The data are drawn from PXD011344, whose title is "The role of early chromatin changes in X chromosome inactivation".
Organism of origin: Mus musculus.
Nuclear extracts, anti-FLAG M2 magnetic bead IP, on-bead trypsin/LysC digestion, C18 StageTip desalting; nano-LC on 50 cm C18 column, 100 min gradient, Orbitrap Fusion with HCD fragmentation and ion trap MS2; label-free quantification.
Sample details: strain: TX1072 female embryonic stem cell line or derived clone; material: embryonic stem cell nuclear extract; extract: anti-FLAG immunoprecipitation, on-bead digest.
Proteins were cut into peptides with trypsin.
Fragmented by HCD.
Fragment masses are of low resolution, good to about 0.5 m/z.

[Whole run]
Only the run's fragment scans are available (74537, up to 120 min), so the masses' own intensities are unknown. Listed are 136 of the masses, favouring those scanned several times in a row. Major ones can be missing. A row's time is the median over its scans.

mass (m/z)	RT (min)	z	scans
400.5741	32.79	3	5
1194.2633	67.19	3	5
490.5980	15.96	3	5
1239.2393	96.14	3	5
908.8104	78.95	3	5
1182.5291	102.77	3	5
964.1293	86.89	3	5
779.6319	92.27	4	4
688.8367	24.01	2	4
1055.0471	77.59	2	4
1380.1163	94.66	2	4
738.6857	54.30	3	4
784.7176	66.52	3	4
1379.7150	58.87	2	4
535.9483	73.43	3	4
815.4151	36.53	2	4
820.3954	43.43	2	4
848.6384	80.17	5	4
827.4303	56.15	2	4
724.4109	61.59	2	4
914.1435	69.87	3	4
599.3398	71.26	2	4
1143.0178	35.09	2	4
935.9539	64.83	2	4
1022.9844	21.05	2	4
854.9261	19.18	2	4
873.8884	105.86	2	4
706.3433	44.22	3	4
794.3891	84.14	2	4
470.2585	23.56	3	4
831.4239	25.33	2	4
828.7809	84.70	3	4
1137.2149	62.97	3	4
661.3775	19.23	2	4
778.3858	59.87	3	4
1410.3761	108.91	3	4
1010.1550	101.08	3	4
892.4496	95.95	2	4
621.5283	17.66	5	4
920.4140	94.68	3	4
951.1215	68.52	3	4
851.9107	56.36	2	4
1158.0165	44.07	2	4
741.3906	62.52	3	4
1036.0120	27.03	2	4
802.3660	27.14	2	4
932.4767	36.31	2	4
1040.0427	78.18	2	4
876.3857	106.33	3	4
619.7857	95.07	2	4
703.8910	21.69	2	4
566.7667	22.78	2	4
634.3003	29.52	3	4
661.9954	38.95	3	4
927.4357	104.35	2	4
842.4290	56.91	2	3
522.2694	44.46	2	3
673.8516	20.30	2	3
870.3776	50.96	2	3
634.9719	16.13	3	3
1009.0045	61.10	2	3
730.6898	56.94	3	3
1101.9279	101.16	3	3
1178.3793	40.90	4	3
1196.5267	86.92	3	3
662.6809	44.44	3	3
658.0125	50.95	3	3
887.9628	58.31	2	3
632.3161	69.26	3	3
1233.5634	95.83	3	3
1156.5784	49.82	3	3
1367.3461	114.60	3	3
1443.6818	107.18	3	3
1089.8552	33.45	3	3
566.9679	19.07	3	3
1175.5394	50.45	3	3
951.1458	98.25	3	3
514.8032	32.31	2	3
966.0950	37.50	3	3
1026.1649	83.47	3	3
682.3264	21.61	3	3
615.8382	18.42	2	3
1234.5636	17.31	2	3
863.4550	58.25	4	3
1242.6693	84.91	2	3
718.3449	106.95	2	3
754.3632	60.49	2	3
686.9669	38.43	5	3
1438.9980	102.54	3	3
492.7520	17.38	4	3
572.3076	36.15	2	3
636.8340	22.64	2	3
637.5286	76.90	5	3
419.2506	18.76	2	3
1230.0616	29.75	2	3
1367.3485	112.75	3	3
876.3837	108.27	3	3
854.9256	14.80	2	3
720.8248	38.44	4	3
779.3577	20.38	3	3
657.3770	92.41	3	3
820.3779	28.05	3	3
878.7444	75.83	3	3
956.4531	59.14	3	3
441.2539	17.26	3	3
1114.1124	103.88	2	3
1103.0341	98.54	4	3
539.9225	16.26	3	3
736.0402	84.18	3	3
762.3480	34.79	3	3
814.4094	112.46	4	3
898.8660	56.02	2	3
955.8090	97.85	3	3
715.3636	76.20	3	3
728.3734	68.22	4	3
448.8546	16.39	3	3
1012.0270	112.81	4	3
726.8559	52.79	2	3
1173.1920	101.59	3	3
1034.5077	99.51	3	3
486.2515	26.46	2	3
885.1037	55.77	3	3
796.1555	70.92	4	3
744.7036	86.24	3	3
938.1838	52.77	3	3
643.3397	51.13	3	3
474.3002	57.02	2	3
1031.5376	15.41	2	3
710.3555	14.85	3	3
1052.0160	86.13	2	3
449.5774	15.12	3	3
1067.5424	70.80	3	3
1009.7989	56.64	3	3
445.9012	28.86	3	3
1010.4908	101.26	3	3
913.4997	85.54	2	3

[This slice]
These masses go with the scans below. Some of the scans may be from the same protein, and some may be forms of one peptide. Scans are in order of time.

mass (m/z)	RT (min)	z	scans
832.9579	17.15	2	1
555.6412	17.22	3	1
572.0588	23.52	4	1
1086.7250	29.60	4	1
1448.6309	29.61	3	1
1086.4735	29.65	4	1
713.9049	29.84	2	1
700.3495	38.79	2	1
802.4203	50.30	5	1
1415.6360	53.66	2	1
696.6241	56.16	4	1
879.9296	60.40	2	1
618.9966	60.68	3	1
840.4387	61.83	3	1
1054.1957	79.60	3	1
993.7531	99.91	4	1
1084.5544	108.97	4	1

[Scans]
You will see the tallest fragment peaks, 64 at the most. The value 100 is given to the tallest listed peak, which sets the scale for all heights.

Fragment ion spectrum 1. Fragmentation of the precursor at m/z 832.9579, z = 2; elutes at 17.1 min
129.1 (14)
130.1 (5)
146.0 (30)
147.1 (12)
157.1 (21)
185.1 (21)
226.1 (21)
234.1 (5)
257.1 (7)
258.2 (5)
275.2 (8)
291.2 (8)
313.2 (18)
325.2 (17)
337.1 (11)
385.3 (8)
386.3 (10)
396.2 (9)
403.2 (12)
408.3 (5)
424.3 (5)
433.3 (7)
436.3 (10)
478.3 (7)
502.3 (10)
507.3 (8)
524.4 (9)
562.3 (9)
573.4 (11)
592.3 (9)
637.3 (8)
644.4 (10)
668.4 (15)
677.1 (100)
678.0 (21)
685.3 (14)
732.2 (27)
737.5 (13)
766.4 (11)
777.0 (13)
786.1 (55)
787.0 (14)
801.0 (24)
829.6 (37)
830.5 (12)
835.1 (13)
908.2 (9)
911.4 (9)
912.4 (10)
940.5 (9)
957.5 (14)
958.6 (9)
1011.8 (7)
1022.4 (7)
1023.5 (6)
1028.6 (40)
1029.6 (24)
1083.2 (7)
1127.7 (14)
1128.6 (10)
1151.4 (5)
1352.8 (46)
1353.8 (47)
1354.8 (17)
Peaks accounted for: 275.2 y2; 403.2 y3; 502.3 y4; 573.4 y5; 644.4 y6; 829.6 y8; 957.5 y9; 1028.6 y10; 1127.7 y11; 1352.8 y13; 677.1 y13++; 185.1 b2; 313.2 b3; 637.3 b6; 257.1 y2-H2O; 385.3 y3-H2O; 386.3 y3-NH3; 157.1 a2; 830.5 y8 iso1; 958.6 y9 iso1; 1029.6 y10 iso1; 1128.6 y11 iso1; 1353.8 y13 iso1
Leading candidate: AIQPQVAQGQAAVQQK (secure)
From: E1A-binding protein p400 (Ep400, Q8CHI8)

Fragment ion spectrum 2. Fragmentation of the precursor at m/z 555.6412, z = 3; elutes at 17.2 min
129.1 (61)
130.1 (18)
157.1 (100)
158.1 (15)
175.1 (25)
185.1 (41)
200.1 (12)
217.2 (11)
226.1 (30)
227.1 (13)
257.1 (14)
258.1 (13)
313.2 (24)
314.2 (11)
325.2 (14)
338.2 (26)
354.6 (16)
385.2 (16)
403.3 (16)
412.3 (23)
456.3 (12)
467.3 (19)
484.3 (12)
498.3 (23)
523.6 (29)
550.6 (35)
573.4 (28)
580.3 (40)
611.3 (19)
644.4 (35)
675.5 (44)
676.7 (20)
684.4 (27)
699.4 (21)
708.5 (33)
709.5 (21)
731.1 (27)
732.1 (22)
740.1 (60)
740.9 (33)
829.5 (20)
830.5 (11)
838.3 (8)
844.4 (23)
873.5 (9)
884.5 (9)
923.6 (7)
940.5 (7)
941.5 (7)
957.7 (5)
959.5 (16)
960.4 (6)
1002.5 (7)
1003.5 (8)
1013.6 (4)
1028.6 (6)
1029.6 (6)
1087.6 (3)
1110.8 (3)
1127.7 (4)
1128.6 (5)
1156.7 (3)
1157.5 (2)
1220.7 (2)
The same neutral mass as scan 1, at another charge and at about the same time. The peaks in common include that scan's b2, b3, y3, y5, y6, y8, y10 and y11.
Peaks accounted for: 403.3 y3; 573.4 y5; 644.4 y6; 829.5 y8; 1028.6 y10; 1127.7 y11; 185.1 b2; 313.2 b3; 708.5 b7; 129.1 y1-H2O; 257.1 y2-H2O; 385.2 y3-H2O; 484.3 y4-H2O; 940.5 y9-NH3; 1003.5 b10-H2O; 157.1 a2; 830.5 y8 iso1
Leading candidate: AIQPQVAQGQAAVQQK (secure)
From: E1A-binding protein p400 (Ep400, Q8CHI8)

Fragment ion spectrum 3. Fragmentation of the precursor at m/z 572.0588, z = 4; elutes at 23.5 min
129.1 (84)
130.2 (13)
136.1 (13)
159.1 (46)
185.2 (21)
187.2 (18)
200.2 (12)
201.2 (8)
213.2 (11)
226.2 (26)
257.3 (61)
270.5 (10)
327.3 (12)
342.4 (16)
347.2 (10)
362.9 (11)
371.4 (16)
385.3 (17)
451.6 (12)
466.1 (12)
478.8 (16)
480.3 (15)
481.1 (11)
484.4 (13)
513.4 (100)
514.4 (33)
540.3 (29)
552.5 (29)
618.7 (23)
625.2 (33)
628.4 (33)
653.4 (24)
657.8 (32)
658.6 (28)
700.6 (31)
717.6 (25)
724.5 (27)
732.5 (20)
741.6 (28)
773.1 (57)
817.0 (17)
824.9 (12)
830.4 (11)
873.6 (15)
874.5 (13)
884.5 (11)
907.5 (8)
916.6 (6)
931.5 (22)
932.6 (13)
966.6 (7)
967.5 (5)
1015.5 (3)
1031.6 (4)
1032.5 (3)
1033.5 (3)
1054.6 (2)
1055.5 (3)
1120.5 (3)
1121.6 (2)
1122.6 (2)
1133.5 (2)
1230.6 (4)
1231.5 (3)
Peaks accounted for: 513.4 y4; 257.3 y4++; 628.4 y5; 741.6 y6; 371.4 y6++; 966.6 y8; 1133.5 y9; 717.6 y12++; 478.8 y12+++; 817.0 y14++; 873.6 y15++; 657.8 y17+++; 700.6 y18+++; 187.2 b2; 540.3 b5; 653.4 b6; 327.3 b6++; 724.5 b7; 362.9 b7++; 773.1 b14++; 129.1 y1-H2O; 732.5 y13-H3PO4++; 159.1 a2; 625.2 y17-H3PO4+++ or y16+++; 514.4 y4 iso1; 967.5 y8 iso1
Leading candidate: SVKPQLAQGRSS[+79.9663]PQLDPLRK (probable); or SVKPQLAQGRS[+79.9663]SPQLDPLRK (outside chance)
The site of the modification is ambiguous.
From: Protein LSM14 homolog A (Lsm14a, Q8K2F8)

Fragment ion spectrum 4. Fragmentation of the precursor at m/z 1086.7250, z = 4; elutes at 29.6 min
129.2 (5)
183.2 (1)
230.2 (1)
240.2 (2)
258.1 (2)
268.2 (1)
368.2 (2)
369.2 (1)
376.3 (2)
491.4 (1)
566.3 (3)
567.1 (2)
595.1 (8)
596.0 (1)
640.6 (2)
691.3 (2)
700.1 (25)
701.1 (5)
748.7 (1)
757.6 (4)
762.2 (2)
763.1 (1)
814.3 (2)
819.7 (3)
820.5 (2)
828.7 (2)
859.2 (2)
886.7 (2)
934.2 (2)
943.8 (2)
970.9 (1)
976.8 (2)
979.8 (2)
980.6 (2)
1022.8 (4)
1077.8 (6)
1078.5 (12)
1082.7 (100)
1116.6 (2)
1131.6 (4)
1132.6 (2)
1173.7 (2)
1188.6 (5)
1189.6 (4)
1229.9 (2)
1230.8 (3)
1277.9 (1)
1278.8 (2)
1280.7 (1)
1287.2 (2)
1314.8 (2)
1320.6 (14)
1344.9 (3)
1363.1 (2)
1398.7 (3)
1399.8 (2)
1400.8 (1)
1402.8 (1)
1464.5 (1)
Peaks accounted for: 1131.6 y9; 566.3 y9++; 1188.6 y10; 595.1 y10++; 1398.7 y12; 700.1 y12++; 757.6 y13++; 886.7 y15++; 1344.9 y24++; 129.2 y1-H2O; 368.2 b3-H2O; 1132.6 y9 iso1; 1189.6 y10 iso1; 1399.8 y12 iso1
Leading candidate: QEKPVNGEDKGDSGVDTQNSEGNADEEDPLGPNCYYDKTK as its M+1 isotope (outside chance); or QEKPVN[+0.9840]GEDKGDSGVDTQNSEGNADEEDPLGPNCYYDKTK (outside chance); or QEKPVNGEDKGDSGVDTQNSEGN[+0.9840]ADEEDPLGPNCYYDKTK (outside chance); or QEKPVNGEDKGDSGVDTQ[+0.9840]NSEGNADEEDPLGPNCYYDKTK (outside chance)
From: Protein LSM14 homolog A (Lsm14a, Q8K2F8), if the peptide is right

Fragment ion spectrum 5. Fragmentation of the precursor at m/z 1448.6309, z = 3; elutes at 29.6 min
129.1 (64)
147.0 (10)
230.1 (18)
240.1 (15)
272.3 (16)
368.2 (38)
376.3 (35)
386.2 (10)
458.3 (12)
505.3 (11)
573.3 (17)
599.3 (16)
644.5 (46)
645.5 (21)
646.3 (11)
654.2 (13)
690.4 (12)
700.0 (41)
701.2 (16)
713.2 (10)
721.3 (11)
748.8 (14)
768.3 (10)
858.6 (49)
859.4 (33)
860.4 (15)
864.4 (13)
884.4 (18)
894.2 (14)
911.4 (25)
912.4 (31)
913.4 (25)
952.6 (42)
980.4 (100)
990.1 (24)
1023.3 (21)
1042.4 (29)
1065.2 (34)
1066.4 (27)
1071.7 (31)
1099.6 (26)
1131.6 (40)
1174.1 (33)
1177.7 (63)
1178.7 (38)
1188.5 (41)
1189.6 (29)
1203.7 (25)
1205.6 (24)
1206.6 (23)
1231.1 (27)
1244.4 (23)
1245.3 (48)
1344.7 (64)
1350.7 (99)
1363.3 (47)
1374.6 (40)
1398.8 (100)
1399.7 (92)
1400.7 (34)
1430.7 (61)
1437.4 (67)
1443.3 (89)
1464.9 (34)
Peaks accounted for: 147.0 y1; 376.3 y3; 654.2 y5; 1131.6 y9; 1188.5 y10; 1398.8 y12; 700.0 y12++; 1065.2 y19++; 1344.7 y24++; 386.2 b3; 721.3 b14++; 1071.7 b31+++; 129.1 y1-H2O; 240.1 b2-H2O; 864.4 b8-H2O; 230.1 a2 or y2-H2O; 1189.6 y10 iso1; 1399.7 y12 iso1
Leading candidate: QEKPVNGEDKGDSGVDTQNSEGNADEEDPLGPNCYYDKTK as its M+1 isotope (uncertain); or QEKPVN[+0.9840]GEDKGDSGVDTQNSEGNADEEDPLGPNCYYDKTK (outside chance)
From: Protein LSM14 homolog A (Lsm14a, Q8K2F8), if the peptide is right

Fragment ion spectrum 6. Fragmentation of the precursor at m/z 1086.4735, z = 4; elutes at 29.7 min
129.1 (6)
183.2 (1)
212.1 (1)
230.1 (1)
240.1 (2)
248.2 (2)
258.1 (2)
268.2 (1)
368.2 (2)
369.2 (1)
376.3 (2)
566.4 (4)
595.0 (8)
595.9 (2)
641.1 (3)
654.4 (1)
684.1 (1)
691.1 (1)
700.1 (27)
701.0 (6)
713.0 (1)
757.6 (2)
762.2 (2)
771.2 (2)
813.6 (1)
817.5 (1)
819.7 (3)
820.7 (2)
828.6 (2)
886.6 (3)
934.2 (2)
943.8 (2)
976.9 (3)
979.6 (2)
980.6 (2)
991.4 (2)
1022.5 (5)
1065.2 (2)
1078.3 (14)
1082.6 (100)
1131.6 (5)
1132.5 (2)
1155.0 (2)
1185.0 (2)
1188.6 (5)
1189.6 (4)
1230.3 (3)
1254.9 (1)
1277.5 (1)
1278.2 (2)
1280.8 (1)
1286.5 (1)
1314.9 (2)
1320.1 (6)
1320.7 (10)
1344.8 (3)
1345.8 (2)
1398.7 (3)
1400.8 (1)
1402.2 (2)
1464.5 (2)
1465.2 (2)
Peaks accounted for: 376.3 y3; 1131.6 y9; 566.4 y9++; 1188.6 y10; 595.0 y10++; 1398.7 y12; 700.1 y12++; 757.6 y13++; 886.6 y15++; 1065.2 y19++; 1230.3 y22++; 1344.8 y24++; 1320.1 y37+++; 129.1 y1-H2O; 368.2 b3-H2O; 1132.5 y9 iso1; 1189.6 y10 iso1
Leading candidate: QEKPVNGEDKGDSGVDTQNSEGNADEEDPLGPNCYYDKTK (secure)
From: Protein LSM14 homolog A (Lsm14a, Q8K2F8)

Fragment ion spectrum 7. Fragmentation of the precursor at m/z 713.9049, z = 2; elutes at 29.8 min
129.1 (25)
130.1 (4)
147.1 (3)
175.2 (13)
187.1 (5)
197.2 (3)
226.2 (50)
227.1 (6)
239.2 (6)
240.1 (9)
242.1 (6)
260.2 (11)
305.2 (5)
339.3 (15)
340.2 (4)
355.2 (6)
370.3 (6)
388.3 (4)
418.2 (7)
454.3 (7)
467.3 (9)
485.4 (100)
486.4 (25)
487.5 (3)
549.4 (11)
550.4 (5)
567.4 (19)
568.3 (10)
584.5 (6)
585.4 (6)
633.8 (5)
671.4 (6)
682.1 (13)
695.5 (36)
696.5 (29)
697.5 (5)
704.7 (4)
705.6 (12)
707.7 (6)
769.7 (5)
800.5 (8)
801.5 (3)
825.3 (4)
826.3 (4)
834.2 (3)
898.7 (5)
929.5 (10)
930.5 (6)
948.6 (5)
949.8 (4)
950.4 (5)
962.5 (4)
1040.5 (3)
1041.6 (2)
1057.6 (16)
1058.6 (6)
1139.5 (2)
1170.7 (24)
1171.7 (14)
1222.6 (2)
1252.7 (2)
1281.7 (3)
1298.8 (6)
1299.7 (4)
Peaks accounted for: 175.2 y1; 671.4 y6; 800.5 y7; 929.5 y8; 1057.6 y9; 1170.7 y10; 1298.8 y11; 370.3 b3; 1139.5 b10; 1252.7 b11; 1040.5 y9-NH3; 1281.7 y11-NH3; 239.2 b2-H2O; 240.1 b2-NH3; 801.5 y7 iso1; 930.5 y8 iso1; 1041.6 y9-NH3 iso1; 1058.6 y9 iso1; 1171.7 y10 iso1; 1299.7 y11 iso1
Leading candidate: KQLQEEAAQLIR (secure)
From: Leucine zipper putative tumor suppressor 3 (Lzts3, A2AHG0)

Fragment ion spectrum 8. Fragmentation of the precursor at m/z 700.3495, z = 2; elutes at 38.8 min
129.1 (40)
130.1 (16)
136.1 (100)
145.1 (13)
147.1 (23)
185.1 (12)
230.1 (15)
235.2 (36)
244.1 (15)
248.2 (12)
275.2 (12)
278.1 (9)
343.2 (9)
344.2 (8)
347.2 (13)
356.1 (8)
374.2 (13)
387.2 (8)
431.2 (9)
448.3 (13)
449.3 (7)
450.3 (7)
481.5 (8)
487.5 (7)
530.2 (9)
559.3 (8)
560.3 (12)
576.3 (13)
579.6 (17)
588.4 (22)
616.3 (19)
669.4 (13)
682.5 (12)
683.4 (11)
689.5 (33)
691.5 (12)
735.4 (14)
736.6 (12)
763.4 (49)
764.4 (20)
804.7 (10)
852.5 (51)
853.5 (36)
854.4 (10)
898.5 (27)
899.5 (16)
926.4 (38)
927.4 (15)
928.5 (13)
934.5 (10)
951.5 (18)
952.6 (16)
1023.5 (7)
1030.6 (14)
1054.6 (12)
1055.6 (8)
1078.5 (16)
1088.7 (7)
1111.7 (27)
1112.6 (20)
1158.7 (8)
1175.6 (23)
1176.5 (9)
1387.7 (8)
Peaks accounted for: 147.1 y1; 347.2 y3; 448.3 y4; 576.3 y5; 689.5 y6; 852.5 y7; 951.5 y8; 1054.6 y9; 1111.7 y10; 145.1 b2; 129.1 y1-H2O; 559.3 y5-NH3; 185.1 b3-NH3; 431.2 b6-H2O; 530.2 b7-H2O; 934.5 b10-H2O; 691.5 prec-H2O++; 136.1 imm(Y); 853.5 y7 iso1; 1055.6 y9 iso1; 1112.6 y10 iso1
Leading candidate: GSGSGCVYLQTSLK (secure)
From: Pregnancy zone protein (Pzp, Q61838)

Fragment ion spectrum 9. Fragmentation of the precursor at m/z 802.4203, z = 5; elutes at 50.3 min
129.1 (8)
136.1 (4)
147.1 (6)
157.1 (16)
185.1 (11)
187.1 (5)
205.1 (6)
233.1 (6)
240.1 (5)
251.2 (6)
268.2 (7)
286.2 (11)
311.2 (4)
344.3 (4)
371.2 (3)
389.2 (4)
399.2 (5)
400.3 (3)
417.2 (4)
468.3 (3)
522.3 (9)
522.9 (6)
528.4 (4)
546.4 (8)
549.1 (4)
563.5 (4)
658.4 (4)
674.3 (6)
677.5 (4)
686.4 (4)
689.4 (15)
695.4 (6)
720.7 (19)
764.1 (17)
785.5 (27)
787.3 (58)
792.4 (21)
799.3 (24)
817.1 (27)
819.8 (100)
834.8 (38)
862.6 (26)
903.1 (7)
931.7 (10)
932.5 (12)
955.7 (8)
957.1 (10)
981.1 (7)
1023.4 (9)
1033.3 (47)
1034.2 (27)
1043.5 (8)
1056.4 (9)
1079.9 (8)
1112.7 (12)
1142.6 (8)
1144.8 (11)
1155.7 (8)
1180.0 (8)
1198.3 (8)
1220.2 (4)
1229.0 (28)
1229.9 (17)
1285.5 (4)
Peaks accounted for: 147.1 y1; 1023.4 y9; 1144.8 y21++; 787.3 y22+++; 1229.0 y23++; 819.8 y23+++; 955.7 y27+++; 185.1 b2; 286.2 b3; 417.2 b4; 546.4 b5; 674.3 b6; 720.7 b14++; 1043.5 b21++; 129.1 y1-H2O; 344.3 y3-H2O; 268.2 b3-H2O; 399.2 b4-H2O; 157.1 a2; 389.2 a4; 1180.0 y22++ or y23-H3PO4++
Leading candidate: SPTMEQAVQTASAHLPAPAPVGRRS[+79.9663]PVPARPLPPTSQK (outside chance); or SPTMEQAVQTASAHLPAPAPVGRRSPVPARPLPPTS[+79.9663]QK (outside chance); or SPTMEQAVQTASAHLPAPAPVGRRSPVPARPLPPT[+79.9663]SQK (outside chance)
The site of the modification is ambiguous.
From: Protein LSM14 homolog A (Lsm14a, Q8K2F8), if the peptide is right

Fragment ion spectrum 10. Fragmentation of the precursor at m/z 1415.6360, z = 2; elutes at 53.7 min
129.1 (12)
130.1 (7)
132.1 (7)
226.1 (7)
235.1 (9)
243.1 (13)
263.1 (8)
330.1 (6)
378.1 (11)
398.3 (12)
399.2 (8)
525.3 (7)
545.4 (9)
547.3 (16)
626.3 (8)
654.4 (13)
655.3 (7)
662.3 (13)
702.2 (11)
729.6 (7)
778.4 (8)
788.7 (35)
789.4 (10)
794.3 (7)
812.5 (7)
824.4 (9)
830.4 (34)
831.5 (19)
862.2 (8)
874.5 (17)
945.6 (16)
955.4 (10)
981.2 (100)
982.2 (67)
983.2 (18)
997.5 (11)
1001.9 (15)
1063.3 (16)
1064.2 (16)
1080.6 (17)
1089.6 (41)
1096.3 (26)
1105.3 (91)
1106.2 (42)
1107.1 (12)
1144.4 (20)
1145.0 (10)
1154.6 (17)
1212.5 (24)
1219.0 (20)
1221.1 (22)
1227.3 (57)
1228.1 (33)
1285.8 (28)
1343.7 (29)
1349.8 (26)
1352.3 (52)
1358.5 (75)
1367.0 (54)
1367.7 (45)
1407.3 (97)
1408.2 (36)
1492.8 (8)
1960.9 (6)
Peaks accounted for: 398.3 y3; 545.4 y4; 830.4 y6; 945.6 y7; 1227.3 y20++; 1358.5 y22++; 263.1 b2; 378.1 b3; 525.3 b4; 654.4 b5; 997.5 b9; 1285.8 b21++; 129.1 y1-H2O; 243.1 y2-H2O; 794.3 b7-H2O; 235.1 a2; 626.3 a5; 655.3 b5 iso1; 831.5 y6 iso1
Leading candidate: DFDFESANAQFNKEEIDREFHNK (secure)
From: Protein LSM14 homolog A (Lsm14a, Q8K2F8)

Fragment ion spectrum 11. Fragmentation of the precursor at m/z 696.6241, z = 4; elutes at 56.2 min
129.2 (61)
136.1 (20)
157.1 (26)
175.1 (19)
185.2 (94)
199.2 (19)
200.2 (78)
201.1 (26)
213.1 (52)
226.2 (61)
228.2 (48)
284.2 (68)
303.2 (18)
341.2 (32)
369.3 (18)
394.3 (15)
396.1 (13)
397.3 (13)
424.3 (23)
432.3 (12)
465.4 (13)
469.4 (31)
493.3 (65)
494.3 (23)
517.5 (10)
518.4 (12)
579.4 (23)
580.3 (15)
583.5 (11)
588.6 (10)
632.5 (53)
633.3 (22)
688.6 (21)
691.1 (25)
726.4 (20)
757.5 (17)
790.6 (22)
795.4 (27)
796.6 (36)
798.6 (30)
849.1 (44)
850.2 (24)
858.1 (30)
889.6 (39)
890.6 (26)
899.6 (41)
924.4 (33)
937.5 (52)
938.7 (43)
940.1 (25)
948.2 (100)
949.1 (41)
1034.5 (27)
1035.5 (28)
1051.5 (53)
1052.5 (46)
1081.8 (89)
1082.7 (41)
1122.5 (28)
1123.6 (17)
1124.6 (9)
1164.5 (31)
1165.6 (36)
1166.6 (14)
Peaks accounted for: 175.1 y1; 303.2 y2; 432.3 y3; 579.4 y4; 726.4 y5; 937.5 y7; 469.4 y7++; 1051.5 y8; 1122.5 y9; 798.6 y13++; 849.1 y14++; 899.6 y15++; 948.2 y16++; 632.5 y16+++; 1081.8 y19++; 796.6 y21+++; 213.1 b2; 284.2 b3; 199.2 b4++; 790.6 b8; 889.6 b9; 924.4 b18++; 157.1 y1-H2O; 1034.5 y8-NH3; 185.2 a2; 369.3 a4; 858.1 y23+++ or b17-H2O++; 890.6 b9 iso1; 1123.6 y9 iso1
Leading candidate: LVAIPKPAVPTTTDEKANPNFFEQR (secure)
From: AF4/FMR2 family member 4 (Aff4, Q9ESC8)

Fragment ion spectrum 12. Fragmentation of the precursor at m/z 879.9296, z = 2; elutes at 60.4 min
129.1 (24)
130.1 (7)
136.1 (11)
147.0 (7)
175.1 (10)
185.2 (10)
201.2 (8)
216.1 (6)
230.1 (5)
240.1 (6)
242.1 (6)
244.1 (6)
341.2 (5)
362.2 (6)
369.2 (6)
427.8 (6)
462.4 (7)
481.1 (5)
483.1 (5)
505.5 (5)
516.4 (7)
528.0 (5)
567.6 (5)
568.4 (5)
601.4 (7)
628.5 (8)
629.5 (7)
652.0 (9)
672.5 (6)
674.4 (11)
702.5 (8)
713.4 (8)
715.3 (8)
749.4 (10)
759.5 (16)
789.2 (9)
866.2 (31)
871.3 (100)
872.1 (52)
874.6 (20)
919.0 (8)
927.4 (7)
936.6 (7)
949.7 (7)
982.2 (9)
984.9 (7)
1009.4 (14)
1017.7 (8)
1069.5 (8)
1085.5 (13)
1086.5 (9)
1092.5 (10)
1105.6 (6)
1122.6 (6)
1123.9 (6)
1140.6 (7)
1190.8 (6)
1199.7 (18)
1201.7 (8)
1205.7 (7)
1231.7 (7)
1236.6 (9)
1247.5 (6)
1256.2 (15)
Peaks accounted for: no ion series assigned
Leading candidate: no reliable match

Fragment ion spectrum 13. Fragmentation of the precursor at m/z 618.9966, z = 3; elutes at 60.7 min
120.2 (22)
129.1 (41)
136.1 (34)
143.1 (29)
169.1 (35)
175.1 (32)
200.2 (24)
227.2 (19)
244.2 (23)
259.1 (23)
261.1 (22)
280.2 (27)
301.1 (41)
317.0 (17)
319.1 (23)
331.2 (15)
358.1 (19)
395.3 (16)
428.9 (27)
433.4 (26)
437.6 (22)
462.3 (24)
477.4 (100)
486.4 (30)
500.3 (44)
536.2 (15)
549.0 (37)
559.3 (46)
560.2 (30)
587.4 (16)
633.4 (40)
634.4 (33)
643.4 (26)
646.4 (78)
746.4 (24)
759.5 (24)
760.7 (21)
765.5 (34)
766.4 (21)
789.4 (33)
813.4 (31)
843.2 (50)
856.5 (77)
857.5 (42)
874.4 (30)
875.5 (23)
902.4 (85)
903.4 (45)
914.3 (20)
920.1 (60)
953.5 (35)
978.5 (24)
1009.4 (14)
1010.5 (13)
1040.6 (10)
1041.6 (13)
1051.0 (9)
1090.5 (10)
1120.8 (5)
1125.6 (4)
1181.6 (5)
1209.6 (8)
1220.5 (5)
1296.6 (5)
Peaks accounted for: 175.1 y1; 462.3 y4; 559.3 y5; 280.2 y5++; 646.4 y6; 759.5 y7; 856.5 y8; 428.9 y8++; 953.5 y9; 477.4 y9++; 843.2 y15++; 789.4 b7; 395.3 b7++; 902.4 b8; 500.3 b9++; 549.0 b10++; 1209.6 b11; 1296.6 b12; 244.2 y2-H2O; 358.1 y3-NH3; 143.1 a2; 1181.6 a11; 857.5 y8 iso1; 903.4 b8 iso1
Leading candidate: GLDSMRELPPLSPSLSR (secure)
From: Pleckstrin homology-like domain family B member 1 (Phldb1, Q6PDH0)

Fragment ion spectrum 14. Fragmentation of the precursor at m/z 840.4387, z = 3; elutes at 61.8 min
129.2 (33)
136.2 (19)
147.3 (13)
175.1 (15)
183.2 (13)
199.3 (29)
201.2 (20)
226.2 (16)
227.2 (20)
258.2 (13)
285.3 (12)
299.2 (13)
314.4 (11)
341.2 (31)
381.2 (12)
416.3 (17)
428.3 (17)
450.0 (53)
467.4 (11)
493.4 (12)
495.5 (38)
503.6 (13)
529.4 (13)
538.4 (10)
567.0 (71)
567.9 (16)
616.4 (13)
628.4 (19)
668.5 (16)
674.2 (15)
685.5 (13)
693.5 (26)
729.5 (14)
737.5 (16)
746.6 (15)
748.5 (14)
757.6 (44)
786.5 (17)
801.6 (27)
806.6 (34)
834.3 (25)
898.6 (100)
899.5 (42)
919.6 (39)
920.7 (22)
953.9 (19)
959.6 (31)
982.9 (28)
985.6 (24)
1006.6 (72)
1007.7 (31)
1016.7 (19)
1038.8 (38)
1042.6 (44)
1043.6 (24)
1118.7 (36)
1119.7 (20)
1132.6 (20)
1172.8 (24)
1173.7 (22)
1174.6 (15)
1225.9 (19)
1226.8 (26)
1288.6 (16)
Peaks accounted for: 175.1 y1; 416.3 y4; 529.4 y5; 801.6 y9; 898.6 y10; 450.0 y10++; 985.6 y11; 493.4 y11++; 1042.6 y12; 1288.6 y14; 757.6 y16++; 285.3 b2; 495.5 b4; 693.5 b6; 806.6 b7; 919.6 b8; 1006.6 b9; 616.4 b11++; 674.2 b12++; 341.2 y3-H2O; 748.5 y16-H2O++; 129.2 a1; 467.4 a4; 899.5 y10 iso1; 920.7 b8 iso1; 1007.7 b9 iso1; 1043.6 y12 iso1
Leading candidate: RQPIPTLLSPQDMGSPGGSALGSPR (secure)
From: SRC kinase signaling inhibitor 1 (Srcin1, A0A571BG39)

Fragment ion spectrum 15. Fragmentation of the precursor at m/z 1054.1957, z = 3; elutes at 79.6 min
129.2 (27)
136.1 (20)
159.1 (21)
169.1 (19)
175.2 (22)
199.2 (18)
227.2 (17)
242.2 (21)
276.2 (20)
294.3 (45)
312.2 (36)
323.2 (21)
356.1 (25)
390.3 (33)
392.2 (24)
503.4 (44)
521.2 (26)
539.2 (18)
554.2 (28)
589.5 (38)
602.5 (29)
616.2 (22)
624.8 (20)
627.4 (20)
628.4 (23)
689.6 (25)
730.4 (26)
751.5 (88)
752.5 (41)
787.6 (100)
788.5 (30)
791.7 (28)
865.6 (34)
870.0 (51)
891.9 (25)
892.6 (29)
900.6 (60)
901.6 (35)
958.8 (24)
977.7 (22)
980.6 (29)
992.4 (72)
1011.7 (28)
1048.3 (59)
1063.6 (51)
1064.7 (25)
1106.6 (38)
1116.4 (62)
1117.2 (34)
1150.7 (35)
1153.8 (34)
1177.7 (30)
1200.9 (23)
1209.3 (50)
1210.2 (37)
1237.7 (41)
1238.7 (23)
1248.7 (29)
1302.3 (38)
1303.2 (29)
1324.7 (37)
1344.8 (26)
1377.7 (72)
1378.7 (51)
Peaks accounted for: 175.2 y1; 276.2 y2; 390.3 y3; 503.4 y4; 602.5 y5; 730.4 y6; 900.6 y8; 1063.6 y9; 1150.7 y10; 1237.7 y11; 1324.7 y12; 891.9 y16++; 992.4 y18++; 312.2 b6++; 751.5 b7; 977.7 b9; 1106.6 b10; 554.2 b10++; 1177.7 b11; 589.5 b11++; 1248.7 b12; 624.8 b12++; 1377.7 b13; 689.6 b13++; 129.2 a1; 242.2 a2; 787.6 y7 or b15++; 1048.3 prec-H2O+++; 136.1 imm(Y); 752.5 b7 iso1; 901.6 y8 iso1; 1064.7 y9 iso1; 1238.7 y11 iso1; 1378.7 b13 iso1
Leading candidate: RIQAGPQPEEAAEPVDFSSSYLGQVLNTR as its M+1 isotope (secure)
From: Spindle and centriole-associated protein 1 (Spice1, Q8C804)

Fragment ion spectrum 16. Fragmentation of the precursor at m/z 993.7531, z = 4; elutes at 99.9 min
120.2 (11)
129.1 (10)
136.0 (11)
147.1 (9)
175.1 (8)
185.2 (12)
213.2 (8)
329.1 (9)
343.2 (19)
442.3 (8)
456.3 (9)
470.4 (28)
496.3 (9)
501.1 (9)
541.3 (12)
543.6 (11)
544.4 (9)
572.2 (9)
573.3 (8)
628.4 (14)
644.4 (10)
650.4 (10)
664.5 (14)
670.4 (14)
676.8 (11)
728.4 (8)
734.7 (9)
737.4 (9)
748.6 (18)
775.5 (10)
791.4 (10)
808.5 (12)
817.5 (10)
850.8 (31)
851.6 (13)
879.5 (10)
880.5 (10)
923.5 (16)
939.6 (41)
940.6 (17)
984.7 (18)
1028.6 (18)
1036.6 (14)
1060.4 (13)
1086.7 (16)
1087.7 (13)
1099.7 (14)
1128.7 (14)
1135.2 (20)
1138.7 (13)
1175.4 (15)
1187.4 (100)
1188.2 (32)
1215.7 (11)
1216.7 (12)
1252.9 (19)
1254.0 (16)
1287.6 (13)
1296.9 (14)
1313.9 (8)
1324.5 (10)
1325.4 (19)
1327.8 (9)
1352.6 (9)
Peaks accounted for: 147.1 y1; 343.2 y3; 456.3 y4; 939.6 y8; 470.4 y8++; 1086.7 y9; 1138.7 y19++; 1187.4 y20++; 1252.9 y21++; 213.2 b2; 442.3 b4; 541.3 b5; 670.4 b6; 923.5 b9; 1036.6 b10; 129.1 y1-H2O; 185.2 a2; 1215.7 y10 or b23++; 120.2 imm(F); 940.6 y8 iso1; 1087.7 y9 iso1
Leading candidate: LVDNVEGPVISSNGSMPLMFRGEEVVEFPQEELPVK (probable)
From: Spindle and centriole-associated protein 1 (Spice1, Q8C804)

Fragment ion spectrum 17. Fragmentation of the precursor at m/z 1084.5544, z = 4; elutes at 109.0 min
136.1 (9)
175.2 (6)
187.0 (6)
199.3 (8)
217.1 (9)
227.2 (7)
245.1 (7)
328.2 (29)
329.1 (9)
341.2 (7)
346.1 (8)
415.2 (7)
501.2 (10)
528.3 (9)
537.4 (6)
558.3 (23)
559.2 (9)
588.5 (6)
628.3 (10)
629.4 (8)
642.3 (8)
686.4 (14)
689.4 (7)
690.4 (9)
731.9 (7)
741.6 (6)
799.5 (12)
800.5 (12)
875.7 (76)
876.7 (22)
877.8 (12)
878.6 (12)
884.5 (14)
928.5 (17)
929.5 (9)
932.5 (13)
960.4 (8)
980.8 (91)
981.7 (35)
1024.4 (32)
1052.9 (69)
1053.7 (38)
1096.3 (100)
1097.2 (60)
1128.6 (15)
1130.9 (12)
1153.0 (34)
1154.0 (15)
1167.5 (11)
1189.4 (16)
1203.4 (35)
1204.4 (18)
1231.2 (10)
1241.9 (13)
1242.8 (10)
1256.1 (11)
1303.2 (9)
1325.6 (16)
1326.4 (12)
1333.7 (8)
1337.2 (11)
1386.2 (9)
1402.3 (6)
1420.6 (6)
Peaks accounted for: 175.2 y1; 501.2 y4; 558.3 y5; 686.4 y6; 799.5 y7; 928.5 y8; 1128.6 y10; 875.7 y15++; 980.8 y17++; 1024.4 y18++; 1052.9 y19++; 1096.3 y20++; 1153.0 y21++; 1203.4 y22++; 1325.6 y24++; 1420.6 y26++; 227.2 b2; 328.2 b3; 642.3 b6; 741.6 b7; 1333.7 b12; 800.5 b14++; 199.3 a2; 415.2 a4; 136.1 imm(Y); 559.2 y5 iso1; 929.5 y8 iso1
Leading candidate: LLTDQAVDKDSFYCSPFTISGSPLPYTFITVEIKGPTQR (secure)
From: Pregnancy zone protein (Pzp, Q61838)

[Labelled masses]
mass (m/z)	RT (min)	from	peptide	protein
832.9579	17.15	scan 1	AIQPQVAQGQAAVQQK	Ep400
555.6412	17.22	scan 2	AIQPQVAQGQAAVQQK	Ep400
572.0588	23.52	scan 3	SVKPQLAQGRSS[+79.9663]PQLDPLRK (site uncertain)	Lsm14a
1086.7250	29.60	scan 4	QEKPVNGEDKGDSGVDTQNSEGNADEEDPLGPNCYYDKTK as its M+1 isotope (only a guess)	Lsm14a, if the peptide is right
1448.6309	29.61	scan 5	QEKPVNGEDKGDSGVDTQNSEGNADEEDPLGPNCYYDKTK as its M+1 isotope (uncertain)	Lsm14a, if the peptide is right
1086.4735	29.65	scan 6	QEKPVNGEDKGDSGVDTQNSEGNADEEDPLGPNCYYDKTK	Lsm14a
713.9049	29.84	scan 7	KQLQEEAAQLIR	Lzts3
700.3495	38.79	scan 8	GSGSGCVYLQTSLK	Pzp
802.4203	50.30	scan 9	SPTMEQAVQTASAHLPAPAPVGRRS[+79.9663]PVPARPLPPTSQK (only a guess)	Lsm14a, if the peptide is right
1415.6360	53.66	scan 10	DFDFESANAQFNKEEIDREFHNK	Lsm14a
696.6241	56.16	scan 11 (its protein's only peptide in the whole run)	LVAIPKPAVPTTTDEKANPNFFEQR	Aff4 (rests on one peptide)
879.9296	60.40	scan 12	no label	-
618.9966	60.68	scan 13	GLDSMRELPPLSPSLSR	Phldb1
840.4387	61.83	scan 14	RQPIPTLLSPQDMGSPGGSALGSPR	Srcin1
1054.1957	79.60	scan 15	RIQAGPQPEEAAEPVDFSSSYLGQVLNTR as its M+1 isotope	Spice1
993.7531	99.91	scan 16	LVDNVEGPVISSNGSMPLMFRGEEVVEFPQEELPVK	Spice1
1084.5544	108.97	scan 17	LLTDQAVDKDSFYCSPFTISGSPLPYTFITVEIKGPTQR	Pzp

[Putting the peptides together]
- Scans 3, 6 and 10: 3 peptides of Protein LSM14 homolog A (Lsm14a, Q8K2F8). These scans cover residues 172-191, 294-316 and 327-366 of its 462 residues. Scans 4, 5 and 9 may belong here too.
- Scans 8 and 17: 2 peptides of Pregnancy zone protein (Pzp, Q61838). These scans cover residues 73-111 and 1334-1347 of its 1495 residues.
- Scans 15 and 16: 2 peptides of Spindle and centriole-associated protein 1 (Spice1, Q8C804). These scans cover residues 262-290 and 477-512 of its 860 residues.